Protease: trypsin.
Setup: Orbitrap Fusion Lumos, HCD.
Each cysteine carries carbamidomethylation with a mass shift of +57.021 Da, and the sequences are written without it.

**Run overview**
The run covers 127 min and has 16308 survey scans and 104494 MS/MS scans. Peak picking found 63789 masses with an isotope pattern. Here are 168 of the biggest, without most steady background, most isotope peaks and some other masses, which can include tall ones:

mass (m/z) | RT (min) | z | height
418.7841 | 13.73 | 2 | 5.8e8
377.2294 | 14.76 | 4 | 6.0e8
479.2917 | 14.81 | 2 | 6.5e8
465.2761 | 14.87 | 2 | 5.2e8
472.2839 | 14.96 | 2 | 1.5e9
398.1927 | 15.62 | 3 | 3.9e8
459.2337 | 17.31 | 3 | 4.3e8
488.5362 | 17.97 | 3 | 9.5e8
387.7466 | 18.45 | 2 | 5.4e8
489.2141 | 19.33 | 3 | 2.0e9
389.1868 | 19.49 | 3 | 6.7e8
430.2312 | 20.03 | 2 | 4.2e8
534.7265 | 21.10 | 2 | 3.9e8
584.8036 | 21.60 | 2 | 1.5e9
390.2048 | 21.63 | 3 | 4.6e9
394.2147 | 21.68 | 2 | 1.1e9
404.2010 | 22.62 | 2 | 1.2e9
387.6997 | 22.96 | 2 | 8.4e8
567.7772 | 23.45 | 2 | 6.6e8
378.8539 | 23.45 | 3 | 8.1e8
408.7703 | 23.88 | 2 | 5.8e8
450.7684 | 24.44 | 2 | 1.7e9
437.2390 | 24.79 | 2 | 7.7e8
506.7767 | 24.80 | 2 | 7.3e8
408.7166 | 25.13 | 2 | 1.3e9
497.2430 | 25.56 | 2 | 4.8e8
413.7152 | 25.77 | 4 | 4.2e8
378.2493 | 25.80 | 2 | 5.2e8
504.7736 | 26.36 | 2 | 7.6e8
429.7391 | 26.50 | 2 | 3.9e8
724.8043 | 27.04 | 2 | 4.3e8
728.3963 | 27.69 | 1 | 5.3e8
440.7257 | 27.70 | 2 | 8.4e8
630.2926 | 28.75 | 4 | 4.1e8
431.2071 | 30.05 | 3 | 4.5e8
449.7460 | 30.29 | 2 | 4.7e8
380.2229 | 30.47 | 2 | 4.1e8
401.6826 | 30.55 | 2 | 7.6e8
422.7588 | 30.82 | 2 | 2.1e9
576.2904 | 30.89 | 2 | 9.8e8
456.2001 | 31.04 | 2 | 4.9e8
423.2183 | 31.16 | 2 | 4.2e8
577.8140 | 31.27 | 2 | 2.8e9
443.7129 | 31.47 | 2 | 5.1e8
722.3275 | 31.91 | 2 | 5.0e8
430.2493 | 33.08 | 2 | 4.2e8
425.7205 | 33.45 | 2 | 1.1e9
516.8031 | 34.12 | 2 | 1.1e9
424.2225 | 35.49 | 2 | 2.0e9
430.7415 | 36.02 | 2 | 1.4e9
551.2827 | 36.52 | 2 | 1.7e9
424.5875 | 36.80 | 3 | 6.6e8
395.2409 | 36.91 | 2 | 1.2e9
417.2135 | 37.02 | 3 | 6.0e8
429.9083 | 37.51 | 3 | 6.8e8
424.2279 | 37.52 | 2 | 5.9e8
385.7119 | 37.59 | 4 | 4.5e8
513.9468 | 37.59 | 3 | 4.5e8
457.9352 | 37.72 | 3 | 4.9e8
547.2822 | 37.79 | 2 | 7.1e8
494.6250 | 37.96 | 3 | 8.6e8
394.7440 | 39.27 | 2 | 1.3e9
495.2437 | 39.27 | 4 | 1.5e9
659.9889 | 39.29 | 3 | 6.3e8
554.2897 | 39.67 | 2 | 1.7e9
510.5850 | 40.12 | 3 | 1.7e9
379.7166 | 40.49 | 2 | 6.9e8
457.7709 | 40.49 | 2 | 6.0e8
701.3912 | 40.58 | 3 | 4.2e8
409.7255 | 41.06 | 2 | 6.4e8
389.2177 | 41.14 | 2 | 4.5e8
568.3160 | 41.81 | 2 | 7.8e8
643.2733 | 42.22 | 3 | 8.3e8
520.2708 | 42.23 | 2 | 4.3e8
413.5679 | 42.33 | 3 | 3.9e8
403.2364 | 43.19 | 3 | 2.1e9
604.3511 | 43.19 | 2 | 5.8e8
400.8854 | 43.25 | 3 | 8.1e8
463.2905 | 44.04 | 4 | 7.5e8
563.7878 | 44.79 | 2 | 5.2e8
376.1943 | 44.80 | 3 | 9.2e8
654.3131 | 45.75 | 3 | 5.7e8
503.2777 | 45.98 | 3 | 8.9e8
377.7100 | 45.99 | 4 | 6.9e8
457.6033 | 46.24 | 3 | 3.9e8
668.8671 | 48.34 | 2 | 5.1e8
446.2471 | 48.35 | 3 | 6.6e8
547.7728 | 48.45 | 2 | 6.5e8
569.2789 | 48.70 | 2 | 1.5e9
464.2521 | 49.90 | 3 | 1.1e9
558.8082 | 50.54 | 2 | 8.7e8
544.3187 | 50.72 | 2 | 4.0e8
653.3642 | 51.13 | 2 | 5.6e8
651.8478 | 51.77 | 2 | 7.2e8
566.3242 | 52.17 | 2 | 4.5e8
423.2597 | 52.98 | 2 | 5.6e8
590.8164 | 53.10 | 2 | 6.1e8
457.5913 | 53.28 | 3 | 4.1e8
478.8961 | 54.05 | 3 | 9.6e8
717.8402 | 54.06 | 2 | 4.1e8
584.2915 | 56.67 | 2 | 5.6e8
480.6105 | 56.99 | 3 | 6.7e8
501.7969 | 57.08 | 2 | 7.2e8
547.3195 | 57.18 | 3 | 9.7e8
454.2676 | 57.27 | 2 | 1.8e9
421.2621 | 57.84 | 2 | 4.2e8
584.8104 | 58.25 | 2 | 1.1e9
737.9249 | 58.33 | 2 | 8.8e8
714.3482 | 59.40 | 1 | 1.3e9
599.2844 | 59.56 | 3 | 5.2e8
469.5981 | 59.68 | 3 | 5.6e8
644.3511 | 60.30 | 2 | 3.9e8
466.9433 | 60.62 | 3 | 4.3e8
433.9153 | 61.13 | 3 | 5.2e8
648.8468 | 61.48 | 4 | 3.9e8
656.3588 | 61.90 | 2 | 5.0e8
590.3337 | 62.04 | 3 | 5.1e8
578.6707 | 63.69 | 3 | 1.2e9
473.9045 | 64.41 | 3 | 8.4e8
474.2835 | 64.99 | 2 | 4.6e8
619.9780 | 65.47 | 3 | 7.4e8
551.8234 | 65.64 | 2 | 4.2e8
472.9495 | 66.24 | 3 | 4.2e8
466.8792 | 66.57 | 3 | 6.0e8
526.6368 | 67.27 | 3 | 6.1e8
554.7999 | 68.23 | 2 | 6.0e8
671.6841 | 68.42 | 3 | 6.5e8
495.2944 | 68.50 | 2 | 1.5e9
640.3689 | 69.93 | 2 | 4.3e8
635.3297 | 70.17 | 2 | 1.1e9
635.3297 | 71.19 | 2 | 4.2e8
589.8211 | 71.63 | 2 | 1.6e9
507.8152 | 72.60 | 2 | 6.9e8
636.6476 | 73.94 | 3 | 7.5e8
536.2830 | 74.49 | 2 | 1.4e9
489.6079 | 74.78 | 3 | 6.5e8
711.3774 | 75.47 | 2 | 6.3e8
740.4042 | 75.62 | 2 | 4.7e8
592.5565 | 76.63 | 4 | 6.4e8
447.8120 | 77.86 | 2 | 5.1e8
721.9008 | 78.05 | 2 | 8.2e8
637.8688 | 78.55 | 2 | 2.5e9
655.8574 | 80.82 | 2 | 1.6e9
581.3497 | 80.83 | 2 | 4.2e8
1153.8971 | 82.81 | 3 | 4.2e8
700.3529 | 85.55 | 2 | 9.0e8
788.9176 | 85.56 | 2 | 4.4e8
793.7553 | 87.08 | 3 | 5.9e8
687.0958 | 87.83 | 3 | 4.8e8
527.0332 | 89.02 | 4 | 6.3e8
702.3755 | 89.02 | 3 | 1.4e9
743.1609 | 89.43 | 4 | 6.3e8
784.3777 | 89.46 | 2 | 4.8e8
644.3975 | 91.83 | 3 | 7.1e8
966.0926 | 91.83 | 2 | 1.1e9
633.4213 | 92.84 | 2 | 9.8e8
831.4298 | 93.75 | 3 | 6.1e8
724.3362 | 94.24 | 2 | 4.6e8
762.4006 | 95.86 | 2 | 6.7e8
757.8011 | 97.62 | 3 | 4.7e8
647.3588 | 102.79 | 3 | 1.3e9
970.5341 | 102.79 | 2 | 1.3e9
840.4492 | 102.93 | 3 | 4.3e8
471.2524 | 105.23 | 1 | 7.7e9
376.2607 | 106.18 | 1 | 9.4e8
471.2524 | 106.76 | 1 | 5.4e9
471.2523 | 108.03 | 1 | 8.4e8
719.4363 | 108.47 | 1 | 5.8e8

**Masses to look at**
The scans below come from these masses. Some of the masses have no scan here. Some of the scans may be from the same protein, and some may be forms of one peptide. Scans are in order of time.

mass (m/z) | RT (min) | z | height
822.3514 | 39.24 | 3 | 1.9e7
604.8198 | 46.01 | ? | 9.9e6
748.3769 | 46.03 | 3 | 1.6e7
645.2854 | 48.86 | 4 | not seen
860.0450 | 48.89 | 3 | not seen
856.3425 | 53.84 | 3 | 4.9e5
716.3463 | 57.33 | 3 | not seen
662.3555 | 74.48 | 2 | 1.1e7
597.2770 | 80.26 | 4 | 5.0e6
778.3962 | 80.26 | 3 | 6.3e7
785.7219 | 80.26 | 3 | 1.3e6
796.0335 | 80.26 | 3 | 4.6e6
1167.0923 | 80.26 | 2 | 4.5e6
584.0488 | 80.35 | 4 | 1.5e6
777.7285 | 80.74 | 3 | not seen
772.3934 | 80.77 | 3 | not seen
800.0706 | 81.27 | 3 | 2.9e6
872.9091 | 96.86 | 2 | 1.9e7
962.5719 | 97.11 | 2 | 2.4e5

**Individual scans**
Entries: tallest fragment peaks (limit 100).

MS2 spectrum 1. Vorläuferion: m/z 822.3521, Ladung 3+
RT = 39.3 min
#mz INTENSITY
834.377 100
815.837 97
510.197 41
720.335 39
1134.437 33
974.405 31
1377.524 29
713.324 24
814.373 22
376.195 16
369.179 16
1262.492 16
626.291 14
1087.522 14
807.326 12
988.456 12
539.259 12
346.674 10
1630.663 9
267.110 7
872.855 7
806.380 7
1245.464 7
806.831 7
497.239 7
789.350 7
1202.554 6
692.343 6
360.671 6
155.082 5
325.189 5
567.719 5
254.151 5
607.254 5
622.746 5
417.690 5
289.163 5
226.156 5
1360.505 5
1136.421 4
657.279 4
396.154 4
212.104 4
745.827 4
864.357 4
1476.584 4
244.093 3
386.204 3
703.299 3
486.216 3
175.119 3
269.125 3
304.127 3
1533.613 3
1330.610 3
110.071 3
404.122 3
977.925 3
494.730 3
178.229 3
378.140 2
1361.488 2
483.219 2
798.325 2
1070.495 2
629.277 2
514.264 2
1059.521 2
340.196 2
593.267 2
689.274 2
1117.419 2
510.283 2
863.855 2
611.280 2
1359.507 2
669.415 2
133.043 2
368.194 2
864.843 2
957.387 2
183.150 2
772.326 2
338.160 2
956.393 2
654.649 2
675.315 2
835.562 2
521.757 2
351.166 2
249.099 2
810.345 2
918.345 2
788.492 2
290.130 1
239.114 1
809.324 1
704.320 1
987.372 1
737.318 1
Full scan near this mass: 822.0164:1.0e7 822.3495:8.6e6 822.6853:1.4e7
Leading candidate: HEENPINPGVDQCCTSSYSNR as its M+1 isotope (probable, 90%)
Explained peaks:
110.07 → imm(H)
133.04 → imm(C(cam))
155.08 → int. PG
175.12 → y1
212.10 → int. NP
239.11 → a2
244.09 → int. EN
249.10 → b2-H2O
254.15 → int. PGV
267.11 → b2
269.13 → int. NPG
289.16 → y2
304.13 → b5++
325.19 → int. NPI
360.67 → b6++
368.19 → int. NPGV
369.18 → int. PGVD
376.20 → y3
378.14 → b3-H2O
396.15 → b3
417.69 → b7++
486.22 → b9-NH3++
494.73 → b9++
497.24 → int. PGVDQ
510.20 → b4
539.26 → y4
567.72 → y9++
593.27 → b11-NH3++
607.25 → b5
622.75 → y10-H2O++
626.29 → y5
692.34 → a6
713.32 → y6
720.34 → b6
745.83 → b13++
806.38 → a7
806.83 → y14-H2O++
807.33 → y14-NH3++
814.37 → y7
815.84 → y14++
834.38 → b7
863.86 → y15-H2O++
864.36 → y15-H2O++ M+1
872.86 → y15++
956.39 → y8-H2O
974.41 → y8
977.93 → y17++
988.46 → b9
1059.52 → a10
1070.50 → b10-NH3
1087.52 → b10
1117.42 → y9-NH3
1134.44 → y9
1202.55 → b11
1245.46 → y10-NH3
1262.49 → y10
1330.61 → b12
1359.51 → y11-H2O
1360.51 → y11-NH3
1377.52 → y11
1476.58 → y12
1533.61 → y13
1630.66 → y14

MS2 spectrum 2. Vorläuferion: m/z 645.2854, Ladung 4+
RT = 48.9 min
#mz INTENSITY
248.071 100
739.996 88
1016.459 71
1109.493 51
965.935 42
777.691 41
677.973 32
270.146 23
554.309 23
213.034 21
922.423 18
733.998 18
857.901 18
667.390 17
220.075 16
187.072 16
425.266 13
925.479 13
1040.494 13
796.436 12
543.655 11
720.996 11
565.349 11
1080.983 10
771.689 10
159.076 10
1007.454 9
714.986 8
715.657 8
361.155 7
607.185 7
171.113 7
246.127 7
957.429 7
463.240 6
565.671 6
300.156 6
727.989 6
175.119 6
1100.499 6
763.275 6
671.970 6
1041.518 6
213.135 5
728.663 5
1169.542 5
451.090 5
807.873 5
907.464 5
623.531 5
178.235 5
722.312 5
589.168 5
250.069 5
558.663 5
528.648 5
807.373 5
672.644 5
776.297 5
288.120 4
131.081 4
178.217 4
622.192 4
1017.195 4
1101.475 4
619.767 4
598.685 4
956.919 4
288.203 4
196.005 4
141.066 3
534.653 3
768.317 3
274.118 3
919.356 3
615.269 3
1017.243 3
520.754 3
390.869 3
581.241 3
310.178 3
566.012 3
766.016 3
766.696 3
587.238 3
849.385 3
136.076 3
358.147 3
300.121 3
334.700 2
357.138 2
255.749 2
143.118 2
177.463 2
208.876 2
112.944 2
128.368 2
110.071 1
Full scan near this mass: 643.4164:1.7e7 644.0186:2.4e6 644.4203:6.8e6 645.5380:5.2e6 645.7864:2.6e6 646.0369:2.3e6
Leading candidate: SCIGETSETRQCEDEELEHLR (confident, 99%)
Explained peaks:
110.07 → imm(H)
143.12 → int. IG-CO
159.08 → int. GE-CO
171.11 → int. IG
175.12 → y1
187.07 → int. GE
213.14 → y3++
220.08 → a2
248.07 → b2
288.12 → int. GET
288.20 → y2
300.16 → int. IGE
361.16 → b3
425.27 → y3
463.24 → y7++
520.75 → y8++
554.31 → y4
623.53 → y20++++
667.39 → y5
677.97 → y16+++
721.00 → y17+++
740.00 → y18+++
777.69 → y19+++
796.44 → y6
807.37 → y12++
807.87 → y12++ M+1
849.39 → y13-NH3++
857.90 → y13++
907.46 → y7-H2O
922.42 → y14++
925.48 → y7
956.92 → y15-H2O++
957.43 → y15-NH3++
965.94 → y15++
1007.45 → y16-H2O++
1016.46 → y16++
1040.49 → y8
1080.98 → y17++
1100.50 → y18-H2O++
1109.49 → y18++
1169.54 → y9

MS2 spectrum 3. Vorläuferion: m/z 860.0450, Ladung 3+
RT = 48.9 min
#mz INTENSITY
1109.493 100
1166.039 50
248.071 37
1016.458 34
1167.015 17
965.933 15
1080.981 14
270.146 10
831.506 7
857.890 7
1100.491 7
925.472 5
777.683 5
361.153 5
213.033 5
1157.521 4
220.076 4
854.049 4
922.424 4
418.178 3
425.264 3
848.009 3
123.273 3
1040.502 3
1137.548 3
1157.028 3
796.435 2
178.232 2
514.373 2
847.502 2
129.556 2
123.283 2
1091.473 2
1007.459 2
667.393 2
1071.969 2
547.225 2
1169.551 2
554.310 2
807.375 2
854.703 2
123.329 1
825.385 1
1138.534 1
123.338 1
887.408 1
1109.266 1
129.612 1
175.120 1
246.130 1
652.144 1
Same neutral mass as scan 2, at another charge and at about the same time. The peaks in common include scan 2's y9, y12++, y13++, y14++, y15++, y16++, y17++ and y18++.
Leading candidate: SCIGETSETRQCEDEELEHLR (confident, 99%)
Explained peaks:
175.12 → y1
220.08 → a2
248.07 → b2
361.15 → b3
418.18 → b4
425.26 → y3
547.23 → b5
554.31 → y4
667.39 → y5
796.44 → y6
807.38 → y12++
854.05 → precursor-H2O+++
857.89 → y13++
922.42 → y14++
925.47 → y7
965.93 → y15++
1007.46 → y16-H2O++
1016.46 → y16++
1040.50 → y8
1071.97 → y17-H2O++
1080.98 → y17++
1100.49 → y18-H2O++
1109.49 → y18++
1157.03 → y19-H2O++
1157.52 → y19-NH3++
1166.04 → y19++
1169.55 → y9

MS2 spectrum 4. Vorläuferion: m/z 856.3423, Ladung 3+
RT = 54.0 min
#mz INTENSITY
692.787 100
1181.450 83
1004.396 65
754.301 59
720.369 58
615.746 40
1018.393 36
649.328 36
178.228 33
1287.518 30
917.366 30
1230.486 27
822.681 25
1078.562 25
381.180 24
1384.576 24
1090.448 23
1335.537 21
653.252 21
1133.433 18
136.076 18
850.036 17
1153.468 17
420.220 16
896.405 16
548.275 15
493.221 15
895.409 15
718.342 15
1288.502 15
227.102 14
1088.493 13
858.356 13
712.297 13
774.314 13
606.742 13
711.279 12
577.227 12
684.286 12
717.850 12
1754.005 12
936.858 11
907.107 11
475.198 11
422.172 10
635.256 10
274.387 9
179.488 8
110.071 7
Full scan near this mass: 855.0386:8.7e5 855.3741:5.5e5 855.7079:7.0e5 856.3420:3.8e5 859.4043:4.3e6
Leading candidate: LDGCQHFCYPGPESYTCSCAR as its M+2 isotope (confident, 99%)
Explained peaks:
110.07 → imm(H)
136.08 → imm(Y)
227.10 → int. PE
381.18 → int. PGPE
493.22 → y4
606.74 → y10-H2O++
615.75 → y10++
635.26 → y11-H2O++
653.25 → y5
692.79 → y12++
711.28 → b6
754.30 → y6
774.31 → y13++
858.36 → b7
917.37 → y7
1004.40 → y8
1018.39 → b8
1133.43 → y9
1181.45 → b9
1230.49 → y10
1287.52 → y11
1335.54 → b11
1384.58 → y12

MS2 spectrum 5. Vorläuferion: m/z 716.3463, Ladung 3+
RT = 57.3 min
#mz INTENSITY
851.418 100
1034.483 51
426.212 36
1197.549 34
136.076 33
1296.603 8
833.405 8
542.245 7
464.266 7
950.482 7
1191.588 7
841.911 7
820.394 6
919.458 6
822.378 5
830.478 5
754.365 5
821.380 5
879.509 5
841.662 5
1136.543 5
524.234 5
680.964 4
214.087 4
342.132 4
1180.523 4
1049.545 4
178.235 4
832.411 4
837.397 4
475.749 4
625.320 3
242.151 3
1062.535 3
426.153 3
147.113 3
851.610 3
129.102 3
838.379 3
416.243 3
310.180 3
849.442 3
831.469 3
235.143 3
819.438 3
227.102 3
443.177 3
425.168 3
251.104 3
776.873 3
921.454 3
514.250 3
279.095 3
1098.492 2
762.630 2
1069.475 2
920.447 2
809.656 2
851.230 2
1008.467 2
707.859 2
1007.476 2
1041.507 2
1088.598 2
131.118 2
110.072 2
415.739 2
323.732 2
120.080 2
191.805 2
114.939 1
Leading candidate: KFVQSDDVDYVPEDTVYK (confident, 99%)
Explained peaks:
120.08 → imm(F)
129.10 → y1-H2O
136.08 → imm(Y)
147.11 → y1
227.10 → int. PE
310.18 → y2
342.13 → int. PED
426.21 → y7++
443.18 → int. PEDT
475.75 → y8++
542.25 → int. PEDTV
625.32 → y5
754.37 → y6
820.39 → b7
833.41 → y7-H2O
851.42 → y7
919.46 → b8
950.48 → y8
1034.48 → b9
1180.52 → b10-NH3
1197.55 → b10
1296.60 → b11

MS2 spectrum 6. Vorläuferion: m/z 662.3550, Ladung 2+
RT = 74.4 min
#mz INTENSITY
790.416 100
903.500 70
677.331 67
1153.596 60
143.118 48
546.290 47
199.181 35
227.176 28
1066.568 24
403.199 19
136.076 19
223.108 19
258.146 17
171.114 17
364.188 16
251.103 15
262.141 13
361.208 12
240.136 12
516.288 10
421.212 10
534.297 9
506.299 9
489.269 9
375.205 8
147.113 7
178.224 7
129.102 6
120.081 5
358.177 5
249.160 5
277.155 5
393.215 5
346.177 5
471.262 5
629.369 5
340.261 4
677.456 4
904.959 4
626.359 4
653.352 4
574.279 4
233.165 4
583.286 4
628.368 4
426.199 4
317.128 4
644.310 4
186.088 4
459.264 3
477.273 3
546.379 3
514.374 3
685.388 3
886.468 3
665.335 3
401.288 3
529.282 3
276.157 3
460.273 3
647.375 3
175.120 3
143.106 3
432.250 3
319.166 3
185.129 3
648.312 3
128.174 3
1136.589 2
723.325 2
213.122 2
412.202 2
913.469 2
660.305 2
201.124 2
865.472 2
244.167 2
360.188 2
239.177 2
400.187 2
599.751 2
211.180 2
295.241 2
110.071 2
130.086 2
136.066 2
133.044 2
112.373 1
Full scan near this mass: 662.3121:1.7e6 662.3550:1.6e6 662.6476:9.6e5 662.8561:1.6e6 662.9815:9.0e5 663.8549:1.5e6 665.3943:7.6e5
Leading candidate: GISYLLMGQVDK (confident, 99%)
Explained peaks:
129.10 → y1-H2O
130.09 → y1-NH3
136.08 → imm(Y)
143.12 → a2
147.11 → y1
171.11 → b2
186.09 → int. GQ
199.18 → int. LL-CO
201.12 → int. IS
223.11 → int. SY-CO
227.18 → int. LL
240.14 → b3-H2O
249.16 → int. YL-CO
251.10 → int. SY
258.15 → b3
262.14 → y2
277.16 → int. YL
317.13 → int. MGQ
346.18 → int. ISY-H2O
361.21 → y3
364.19 → int. ISY
393.22 → a4
400.19 → int. GQVD
403.20 → b4-H2O
421.21 → b4
471.26 → y4-H2O
477.27 → int. ISYL
489.27 → y4
506.30 → a5
516.29 → b5-H2O
534.30 → b5
546.29 → y5
629.37 → b6-H2O
647.38 → b6
653.35 → precursor-H2O++
660.31 → y6-NH3
677.33 → y6
790.42 → y7
886.47 → y8-NH3
903.50 → y8
1066.57 → y9
1153.60 → y10

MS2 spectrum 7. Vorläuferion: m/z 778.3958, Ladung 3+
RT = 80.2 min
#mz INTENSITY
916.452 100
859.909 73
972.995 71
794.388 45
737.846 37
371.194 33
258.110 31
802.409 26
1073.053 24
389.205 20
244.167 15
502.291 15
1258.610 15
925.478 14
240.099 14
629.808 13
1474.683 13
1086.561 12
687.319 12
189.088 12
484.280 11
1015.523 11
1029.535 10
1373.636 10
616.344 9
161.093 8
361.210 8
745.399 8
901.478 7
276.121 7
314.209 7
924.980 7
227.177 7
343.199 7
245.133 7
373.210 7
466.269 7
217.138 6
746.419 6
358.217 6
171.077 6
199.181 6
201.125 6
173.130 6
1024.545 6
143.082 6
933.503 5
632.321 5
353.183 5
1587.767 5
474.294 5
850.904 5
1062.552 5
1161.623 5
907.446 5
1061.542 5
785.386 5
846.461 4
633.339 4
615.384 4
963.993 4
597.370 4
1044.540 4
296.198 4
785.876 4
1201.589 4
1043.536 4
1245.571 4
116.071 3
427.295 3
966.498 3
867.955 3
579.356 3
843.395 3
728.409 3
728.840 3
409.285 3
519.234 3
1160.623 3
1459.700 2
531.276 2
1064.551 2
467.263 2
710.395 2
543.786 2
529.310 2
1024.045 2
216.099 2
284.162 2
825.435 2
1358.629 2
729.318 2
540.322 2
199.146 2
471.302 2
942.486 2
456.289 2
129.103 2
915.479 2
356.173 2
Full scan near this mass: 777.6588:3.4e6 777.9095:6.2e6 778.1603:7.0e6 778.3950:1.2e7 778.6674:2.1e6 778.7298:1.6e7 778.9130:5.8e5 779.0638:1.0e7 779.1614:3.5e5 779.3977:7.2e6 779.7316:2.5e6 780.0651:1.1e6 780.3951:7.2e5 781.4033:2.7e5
Leading candidate: STSIIIMLTDGDANVGESRPEK (confident, 99%)
Explained peaks:
129.10 → y1-H2O
161.09 → a2
171.08 → b2-H2O
173.13 → int. SI-CO
189.09 → b2
199.18 → int. II-CO
201.13 → int. SI
217.14 → int. IM-CO
227.18 → int. II
245.13 → int. IM
258.11 → b3-H2O
276.12 → b3
296.20 → int. SII-H2O
314.21 → int. SII
358.22 → int. IIM
361.21 → a4
371.19 → b4-H2O
373.21 → y3
389.21 → b4
427.30 → int. SIII
471.30 → int. IIIM
474.29 → a5
484.28 → b5-H2O
502.29 → b5
529.31 → y4
543.79 → y10++
597.37 → b6-H2O
616.34 → y5
629.81 → y12++
687.32 → y13++
728.41 → b7-H2O
728.84 → y14-H2O++
737.85 → y14++
746.42 → b7
785.39 → y7-NH3
785.88 → y15-NH3++
794.39 → y15++
802.41 → y7
850.90 → y16-H2O++
859.91 → y16++
901.48 → y8
907.45 → y17-H2O++
916.45 → y17++
963.99 → y18-H2O++
973.00 → y18++
1015.52 → y9
1029.54 → y19++
1073.05 → y20++
1086.56 → y10
1201.59 → y11
1258.61 → y12
1373.64 → y13
1474.68 → y14
1587.77 → y15
Apparently also in the isolation window: FAHYIITSQVVNSADTAKEVSFNVEIPK/4 at m/z 777.66, with y2 244.17, b3 356.17, b5 632.32, b7 846.46, y8 933.50, b9 1061.54, b10 1160.62, y10 1161.62

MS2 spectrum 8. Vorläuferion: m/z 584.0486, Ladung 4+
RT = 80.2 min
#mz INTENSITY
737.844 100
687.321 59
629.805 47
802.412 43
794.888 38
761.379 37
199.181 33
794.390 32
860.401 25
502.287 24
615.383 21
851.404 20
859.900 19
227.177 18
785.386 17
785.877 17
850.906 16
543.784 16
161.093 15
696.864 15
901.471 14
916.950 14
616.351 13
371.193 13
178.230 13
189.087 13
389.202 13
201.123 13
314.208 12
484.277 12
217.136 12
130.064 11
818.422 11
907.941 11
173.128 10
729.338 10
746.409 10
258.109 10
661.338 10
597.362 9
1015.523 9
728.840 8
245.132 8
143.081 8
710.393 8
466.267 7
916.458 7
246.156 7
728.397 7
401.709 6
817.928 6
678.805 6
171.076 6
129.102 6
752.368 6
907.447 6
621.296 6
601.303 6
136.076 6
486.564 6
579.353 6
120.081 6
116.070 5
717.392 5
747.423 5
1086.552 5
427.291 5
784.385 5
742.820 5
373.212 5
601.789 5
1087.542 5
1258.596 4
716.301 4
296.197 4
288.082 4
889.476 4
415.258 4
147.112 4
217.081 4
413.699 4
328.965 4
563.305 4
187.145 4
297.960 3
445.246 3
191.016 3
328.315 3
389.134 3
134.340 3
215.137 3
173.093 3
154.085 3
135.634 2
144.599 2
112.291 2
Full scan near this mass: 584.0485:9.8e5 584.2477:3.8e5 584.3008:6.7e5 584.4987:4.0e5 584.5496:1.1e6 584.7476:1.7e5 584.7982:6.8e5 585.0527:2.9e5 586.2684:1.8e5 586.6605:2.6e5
The same neutral mass as scan 7, in a different charge state and at about the same time. Shared peaks include that scan's y10++, y12, y12++, y13++, y14++, y15++, y16++ and y17++.
Leading candidate: STSIIIMLTDGDANVGESRPEK (confident, 99%)
Explained peaks:
129.10 → y1-H2O
147.11 → y1
161.09 → a2
171.08 → b2-H2O
173.13 → int. SI-CO
189.09 → b2
199.18 → int. II-CO
201.12 → int. SI
217.08 → int. TD
217.14 → int. IM-CO
227.18 → int. II
245.13 → int. IM
258.11 → b3-H2O
288.08 → int. DGD
296.20 → int. SII-H2O
314.21 → int. SII
371.19 → b4-H2O
373.21 → y3
389.13 → int. TDGD
389.20 → b4
401.71 → y7++
415.26 → int. TSII
427.29 → int. SIII
484.28 → b5-H2O
502.29 → b5
543.78 → y10++
597.36 → b6-H2O
601.30 → y11++
615.38 → b6
616.35 → y5
621.30 → y12-NH3++
629.81 → y12++
678.81 → y13-NH3++
687.32 → y13++
728.40 → b7-H2O
728.84 → y14-H2O++
729.34 → y14-NH3++
737.84 → y14++
746.41 → b7
784.39 → y7-H2O
785.39 → y7-NH3
785.88 → y15-NH3++
794.39 → y15++
794.89 → y15++ M+1
802.41 → y7
850.91 → y16-H2O++
851.40 → y16-NH3++
859.90 → y16++
860.40 → y16++ M+1
901.47 → y8
907.45 → y17-H2O++
907.94 → y17-NH3++
916.46 → y17++
1015.52 → y9
1086.55 → y10
1258.60 → y12

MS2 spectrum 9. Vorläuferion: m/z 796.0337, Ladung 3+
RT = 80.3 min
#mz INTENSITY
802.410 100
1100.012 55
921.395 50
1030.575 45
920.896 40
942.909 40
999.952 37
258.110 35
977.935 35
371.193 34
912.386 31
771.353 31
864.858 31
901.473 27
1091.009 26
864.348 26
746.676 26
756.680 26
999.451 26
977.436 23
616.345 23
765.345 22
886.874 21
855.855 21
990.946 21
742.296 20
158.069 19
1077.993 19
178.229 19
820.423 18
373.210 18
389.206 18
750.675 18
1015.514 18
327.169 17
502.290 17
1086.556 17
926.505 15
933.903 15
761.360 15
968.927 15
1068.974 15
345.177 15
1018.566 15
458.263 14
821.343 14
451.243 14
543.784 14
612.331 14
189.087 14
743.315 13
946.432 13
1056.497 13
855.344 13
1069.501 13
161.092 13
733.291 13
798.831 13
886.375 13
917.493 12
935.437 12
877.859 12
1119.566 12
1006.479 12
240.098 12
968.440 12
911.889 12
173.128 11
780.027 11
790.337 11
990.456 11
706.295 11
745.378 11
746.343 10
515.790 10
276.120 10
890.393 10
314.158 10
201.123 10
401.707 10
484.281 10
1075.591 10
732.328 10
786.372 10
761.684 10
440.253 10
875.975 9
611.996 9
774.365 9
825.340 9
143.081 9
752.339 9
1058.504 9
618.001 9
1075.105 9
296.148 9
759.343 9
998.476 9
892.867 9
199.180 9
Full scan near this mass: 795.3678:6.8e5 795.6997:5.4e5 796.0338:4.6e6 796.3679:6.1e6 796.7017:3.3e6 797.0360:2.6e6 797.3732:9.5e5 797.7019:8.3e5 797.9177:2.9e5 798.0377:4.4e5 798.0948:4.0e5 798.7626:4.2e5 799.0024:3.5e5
Relative to scan 7, this peptide measures about 52.91 Da heavier. Shared peaks include scan 7's b5, y3, y5, y7, y8, y9, y10 and y10++. Moved by the same mass, divided by the ion's charge: scan 7's y16++ to 886.38, y17++ to 942.91, y18++ to 999.45.
Leading candidate: STSIIIMLTDGDANVGESRPEK + an iron(III) ion in place of three protons (+52.911 Da) (site open) (probable, 90%)
Explained peaks:
161.09 → a2
189.09 → b2
258.11 → b3-H2O
276.12 → b3
371.19 → b4-H2O
373.21 → y3
389.21 → b4
401.71 → y7++
451.24 → y8++
484.28 → b5-H2O
502.29 → b5
543.78 → y10++
616.35 → y5
745.38 → y6
802.41 → y7
877.86 → y16-NH3++
886.38 → y16++
886.87 → y16++ M+1
901.47 → y8
933.90 → y17-H2O++
942.91 → y17++
990.46 → y18-H2O++
990.95 → y18-NH3++
999.45 → y18++
999.95 → y18++ M+1
1015.51 → y9
1075.59 → b10
1086.56 → y10
1091.01 → y20-NH3++

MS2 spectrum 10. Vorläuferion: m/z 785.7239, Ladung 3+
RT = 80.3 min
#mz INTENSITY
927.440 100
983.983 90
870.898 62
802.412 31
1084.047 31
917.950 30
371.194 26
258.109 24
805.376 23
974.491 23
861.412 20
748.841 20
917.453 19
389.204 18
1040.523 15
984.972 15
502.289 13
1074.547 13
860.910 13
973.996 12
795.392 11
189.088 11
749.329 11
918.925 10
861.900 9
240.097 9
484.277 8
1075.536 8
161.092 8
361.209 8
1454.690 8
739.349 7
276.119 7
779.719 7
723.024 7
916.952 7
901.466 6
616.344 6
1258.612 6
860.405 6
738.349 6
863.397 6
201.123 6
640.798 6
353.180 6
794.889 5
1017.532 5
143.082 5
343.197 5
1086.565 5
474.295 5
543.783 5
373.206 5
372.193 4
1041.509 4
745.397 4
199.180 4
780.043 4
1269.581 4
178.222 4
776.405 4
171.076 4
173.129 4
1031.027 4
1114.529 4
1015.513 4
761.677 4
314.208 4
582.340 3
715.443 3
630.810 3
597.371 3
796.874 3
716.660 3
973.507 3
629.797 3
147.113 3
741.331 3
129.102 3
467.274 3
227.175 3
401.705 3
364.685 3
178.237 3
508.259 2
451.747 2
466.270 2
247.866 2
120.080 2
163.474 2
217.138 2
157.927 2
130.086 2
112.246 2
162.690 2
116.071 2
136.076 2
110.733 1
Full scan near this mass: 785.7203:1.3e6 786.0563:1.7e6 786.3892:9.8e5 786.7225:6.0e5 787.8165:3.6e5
Against scan 7, this peptide measures about 21.98 Da heavier. Shared peaks include that scan's y5, y7, y8, y9, y10, y10++, y12 and y12++. Moved by the same mass, divided by the ion's charge: that scan's y14++ to 748.84, y15++ to 805.38, y16++ to 870.90, y17++ to 927.44, y18++ to 983.98.
Leading candidate: STSIIIMLTDGDANVGESRPEK + a sodium ion in place of a proton (+21.982 Da) (site open) (probable, 90%)
Explained peaks:
129.10 → y1-H2O
130.09 → y1-NH3
147.11 → y1
161.09 → a2
171.08 → b2-H2O
173.13 → int. SI-CO
189.09 → b2
199.18 → int. II-CO
201.12 → int. SI
227.18 → int. II
258.11 → b3-H2O
276.12 → b3
314.21 → int. SII
361.21 → a4
364.69 → y6-NH3++
371.19 → b4-H2O
373.21 → y3
389.20 → b4
401.71 → y7++
474.30 → a5
484.28 → b5-H2O
502.29 → b5
508.26 → y9++
543.78 → y10++
597.37 → b6-H2O
616.34 → y5
629.80 → y12++
745.40 → y6
748.84 → y14++
779.72 → precursor-H2O+++
780.04 → precursor-NH3+++
796.87 → y15-NH3++
802.41 → y7
805.38 → y15++
861.90 → y16-H2O++
870.90 → y16++
901.47 → y8
918.93 → y17-NH3++
927.44 → y17++
983.98 → y18++
1015.51 → y9
1040.52 → b20++
1075.54 → y20-NH3++
1084.05 → y20++
1086.57 → y10
1258.61 → y12
1269.58 → b12
1454.69 → b14

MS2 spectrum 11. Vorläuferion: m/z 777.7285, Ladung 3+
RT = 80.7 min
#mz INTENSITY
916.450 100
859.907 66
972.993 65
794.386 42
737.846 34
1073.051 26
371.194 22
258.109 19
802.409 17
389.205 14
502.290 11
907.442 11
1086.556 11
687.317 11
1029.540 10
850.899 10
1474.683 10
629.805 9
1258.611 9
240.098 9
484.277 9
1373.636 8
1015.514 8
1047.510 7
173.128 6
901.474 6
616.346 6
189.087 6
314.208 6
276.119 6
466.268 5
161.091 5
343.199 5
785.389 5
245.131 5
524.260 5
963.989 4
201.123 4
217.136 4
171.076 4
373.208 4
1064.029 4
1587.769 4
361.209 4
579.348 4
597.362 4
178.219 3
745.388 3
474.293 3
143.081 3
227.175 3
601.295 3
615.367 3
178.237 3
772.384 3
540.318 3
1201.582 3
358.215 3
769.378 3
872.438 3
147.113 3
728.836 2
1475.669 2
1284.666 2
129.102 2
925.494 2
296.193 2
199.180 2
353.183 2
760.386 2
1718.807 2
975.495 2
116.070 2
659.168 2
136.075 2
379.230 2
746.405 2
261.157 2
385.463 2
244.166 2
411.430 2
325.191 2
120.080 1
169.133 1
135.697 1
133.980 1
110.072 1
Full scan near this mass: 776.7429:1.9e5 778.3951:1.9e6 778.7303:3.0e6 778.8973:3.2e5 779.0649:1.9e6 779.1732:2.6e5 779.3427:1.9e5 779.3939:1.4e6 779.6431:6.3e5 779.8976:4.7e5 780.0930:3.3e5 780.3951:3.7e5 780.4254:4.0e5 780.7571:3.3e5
Leading candidate: unassigned

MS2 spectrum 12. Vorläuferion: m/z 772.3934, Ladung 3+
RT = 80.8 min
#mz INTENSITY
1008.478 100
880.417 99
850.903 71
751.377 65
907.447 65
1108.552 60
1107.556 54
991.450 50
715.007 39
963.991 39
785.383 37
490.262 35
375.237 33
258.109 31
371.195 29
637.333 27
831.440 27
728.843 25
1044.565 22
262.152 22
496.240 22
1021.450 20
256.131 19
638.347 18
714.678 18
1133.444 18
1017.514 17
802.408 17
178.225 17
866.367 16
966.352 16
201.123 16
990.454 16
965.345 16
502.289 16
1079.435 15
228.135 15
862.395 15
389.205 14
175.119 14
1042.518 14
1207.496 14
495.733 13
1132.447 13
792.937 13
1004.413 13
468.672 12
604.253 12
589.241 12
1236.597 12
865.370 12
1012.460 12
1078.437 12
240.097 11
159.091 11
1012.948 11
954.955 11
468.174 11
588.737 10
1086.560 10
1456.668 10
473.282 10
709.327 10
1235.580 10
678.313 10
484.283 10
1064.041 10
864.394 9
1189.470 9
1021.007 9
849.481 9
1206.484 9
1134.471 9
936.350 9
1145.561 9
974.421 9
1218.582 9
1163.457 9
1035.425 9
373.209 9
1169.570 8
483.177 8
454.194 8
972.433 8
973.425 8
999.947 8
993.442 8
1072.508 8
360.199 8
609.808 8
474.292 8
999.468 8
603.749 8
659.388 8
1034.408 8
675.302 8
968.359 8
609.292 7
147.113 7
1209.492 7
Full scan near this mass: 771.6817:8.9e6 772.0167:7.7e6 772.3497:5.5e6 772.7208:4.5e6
Leading candidate: STSIIIMLTD[Dehydrated]GDANVGESRPEK (possible, 40%); else STSIIIMLTDGD[Dehydrated]ANVGESRPEK (possible, 40%); else STSIIIMLT[Dehydrated]DGDANVGESRPEK (unlikely, 5%)
Localization is not certain.
Explained peaks, taking the likeliest candidate:
147.11 → y1
258.11 → b3-H2O
371.20 → b4-H2O
373.21 → y3
389.21 → b4
474.29 → a5
484.28 → b5-H2O
502.29 → b5
678.31 → y13++
728.84 → y14++
785.38 → y15++
802.41 → y7
850.90 → y16++
907.45 → y17++
963.99 → y18++
1064.04 → y20++
1086.56 → y10
1456.67 → y14

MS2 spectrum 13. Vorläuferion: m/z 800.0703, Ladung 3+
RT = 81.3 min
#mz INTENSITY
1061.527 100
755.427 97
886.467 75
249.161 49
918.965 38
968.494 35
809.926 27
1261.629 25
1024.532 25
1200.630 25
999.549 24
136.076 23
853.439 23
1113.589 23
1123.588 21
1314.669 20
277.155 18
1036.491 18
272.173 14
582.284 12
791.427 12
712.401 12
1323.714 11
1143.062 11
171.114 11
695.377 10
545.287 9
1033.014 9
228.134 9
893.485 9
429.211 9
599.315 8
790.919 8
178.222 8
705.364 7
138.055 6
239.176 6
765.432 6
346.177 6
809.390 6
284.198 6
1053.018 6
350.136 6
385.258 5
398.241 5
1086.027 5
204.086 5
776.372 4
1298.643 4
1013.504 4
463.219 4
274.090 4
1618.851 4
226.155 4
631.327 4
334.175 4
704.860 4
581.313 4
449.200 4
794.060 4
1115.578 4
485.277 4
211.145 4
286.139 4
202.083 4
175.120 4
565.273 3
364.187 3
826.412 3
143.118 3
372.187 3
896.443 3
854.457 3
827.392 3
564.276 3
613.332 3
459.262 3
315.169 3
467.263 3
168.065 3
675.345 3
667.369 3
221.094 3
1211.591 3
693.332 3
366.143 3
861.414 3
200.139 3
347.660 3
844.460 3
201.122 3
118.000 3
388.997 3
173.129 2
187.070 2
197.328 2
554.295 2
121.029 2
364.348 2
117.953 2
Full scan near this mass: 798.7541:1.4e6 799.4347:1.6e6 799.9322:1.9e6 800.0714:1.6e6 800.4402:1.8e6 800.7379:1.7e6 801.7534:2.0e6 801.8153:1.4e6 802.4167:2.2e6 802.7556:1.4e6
Leading candidate: LYGEVMSPLFPKPYPNNFER (confident, 99%)
Explained peaks:
136.08 → imm(Y)
175.12 → y1
249.16 → a2
277.16 → b2
286.14 → int. GEV
334.18 → b3
350.14 → int. YGE
463.22 → b4
565.27 → y4
631.33 → y10++
693.33 → b6
704.86 → y11++
776.37 → y6
794.06 → precursor-H2O+++
809.93 → y13++
853.44 → y14++
918.97 → y15++
968.49 → y16++
1033.01 → y17++
1036.49 → y8
1053.02 → y18-NH3++
1061.53 → y18++
1143.06 → y19++
1261.63 → y10
1618.85 → y13
Apparently also in the isolation window: VAINSNIMPICLPR/2 at m/z 799.44, with b2 171.11, y2 272.17, b3 284.20, y3 385.26, b4 398.24, b5 485.28, y4 545.29, b6 599.32, b7 712.40, y6 755.43, y7 886.47, y8 999.55, y9 1113.59, y10 1200.63, y11 1314.67

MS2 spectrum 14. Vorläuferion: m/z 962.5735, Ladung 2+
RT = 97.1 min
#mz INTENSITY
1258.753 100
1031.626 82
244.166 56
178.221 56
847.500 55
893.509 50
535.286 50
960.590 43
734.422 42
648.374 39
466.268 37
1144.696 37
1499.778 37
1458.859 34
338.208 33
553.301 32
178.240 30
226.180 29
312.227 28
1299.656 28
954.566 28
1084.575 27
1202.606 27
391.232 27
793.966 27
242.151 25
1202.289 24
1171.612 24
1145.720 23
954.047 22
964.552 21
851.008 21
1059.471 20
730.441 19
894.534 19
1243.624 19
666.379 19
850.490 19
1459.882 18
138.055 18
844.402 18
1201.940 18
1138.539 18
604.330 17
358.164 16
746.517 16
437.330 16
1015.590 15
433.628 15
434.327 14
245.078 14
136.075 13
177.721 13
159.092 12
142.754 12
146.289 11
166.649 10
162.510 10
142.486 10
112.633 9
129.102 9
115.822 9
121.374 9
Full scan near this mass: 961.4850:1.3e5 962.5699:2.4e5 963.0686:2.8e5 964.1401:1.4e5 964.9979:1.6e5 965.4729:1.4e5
Leading candidate: [Gln->pyro-Glu]-QILQSINIAILSQKFPK (confident, 99%)
Explained peaks:
129.10 → y1-H2O
242.15 → int. LQ
244.17 → y2
338.21 → b3
391.23 → y3
466.27 → b4
535.29 → b5-H2O
553.30 → b5
648.37 → b6-H2O
666.38 → b6
734.42 → y6
793.97 → y14++
847.50 → y7
893.51 → b8
954.05 → precursor-NH3++
960.59 → y8
964.55 → b9
1031.63 → y9
1144.70 → y10
1258.75 → y11
1458.86 → y13

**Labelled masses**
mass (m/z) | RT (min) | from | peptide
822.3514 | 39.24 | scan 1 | HEENPINPGVDQCCTSSYSNR as its M+1 isotope
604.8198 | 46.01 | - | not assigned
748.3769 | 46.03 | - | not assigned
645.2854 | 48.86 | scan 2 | SCIGETSETRQCEDEELEHLR
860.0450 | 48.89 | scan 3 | SCIGETSETRQCEDEELEHLR
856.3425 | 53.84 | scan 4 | LDGCQHFCYPGPESYTCSCAR as its M+2 isotope
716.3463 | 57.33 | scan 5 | KFVQSDDVDYVPEDTVYK
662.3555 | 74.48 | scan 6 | GISYLLMGQVDK
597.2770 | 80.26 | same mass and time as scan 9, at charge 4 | STSIIIMLTDGDANVGESRPEK plus an iron(III) ion in place of three protons (+52.911 Da), site not determined
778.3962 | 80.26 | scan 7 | STSIIIMLTDGDANVGESRPEK
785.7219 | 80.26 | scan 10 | STSIIIMLTDGDANVGESRPEK, carrying a sodium ion in place of a proton (+21.982 Da) at an undetermined site
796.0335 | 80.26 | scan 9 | STSIIIMLTDGDANVGESRPEK with an iron(III) ion in place of three protons (+52.911 Da) (unlocalised)
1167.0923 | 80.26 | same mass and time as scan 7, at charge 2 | STSIIIMLTDGDANVGESRPEK
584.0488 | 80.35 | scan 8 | STSIIIMLTDGDANVGESRPEK
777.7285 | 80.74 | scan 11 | not assigned
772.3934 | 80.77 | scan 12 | STSIIIMLTD[Dehydrated]GDANVGESRPEK (site uncertain)
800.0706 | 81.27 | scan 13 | LYGEVMSPLFPKPYPNNFER
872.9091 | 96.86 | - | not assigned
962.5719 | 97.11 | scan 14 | [Gln->pyro-Glu]-QILQSINIAILSQKFPK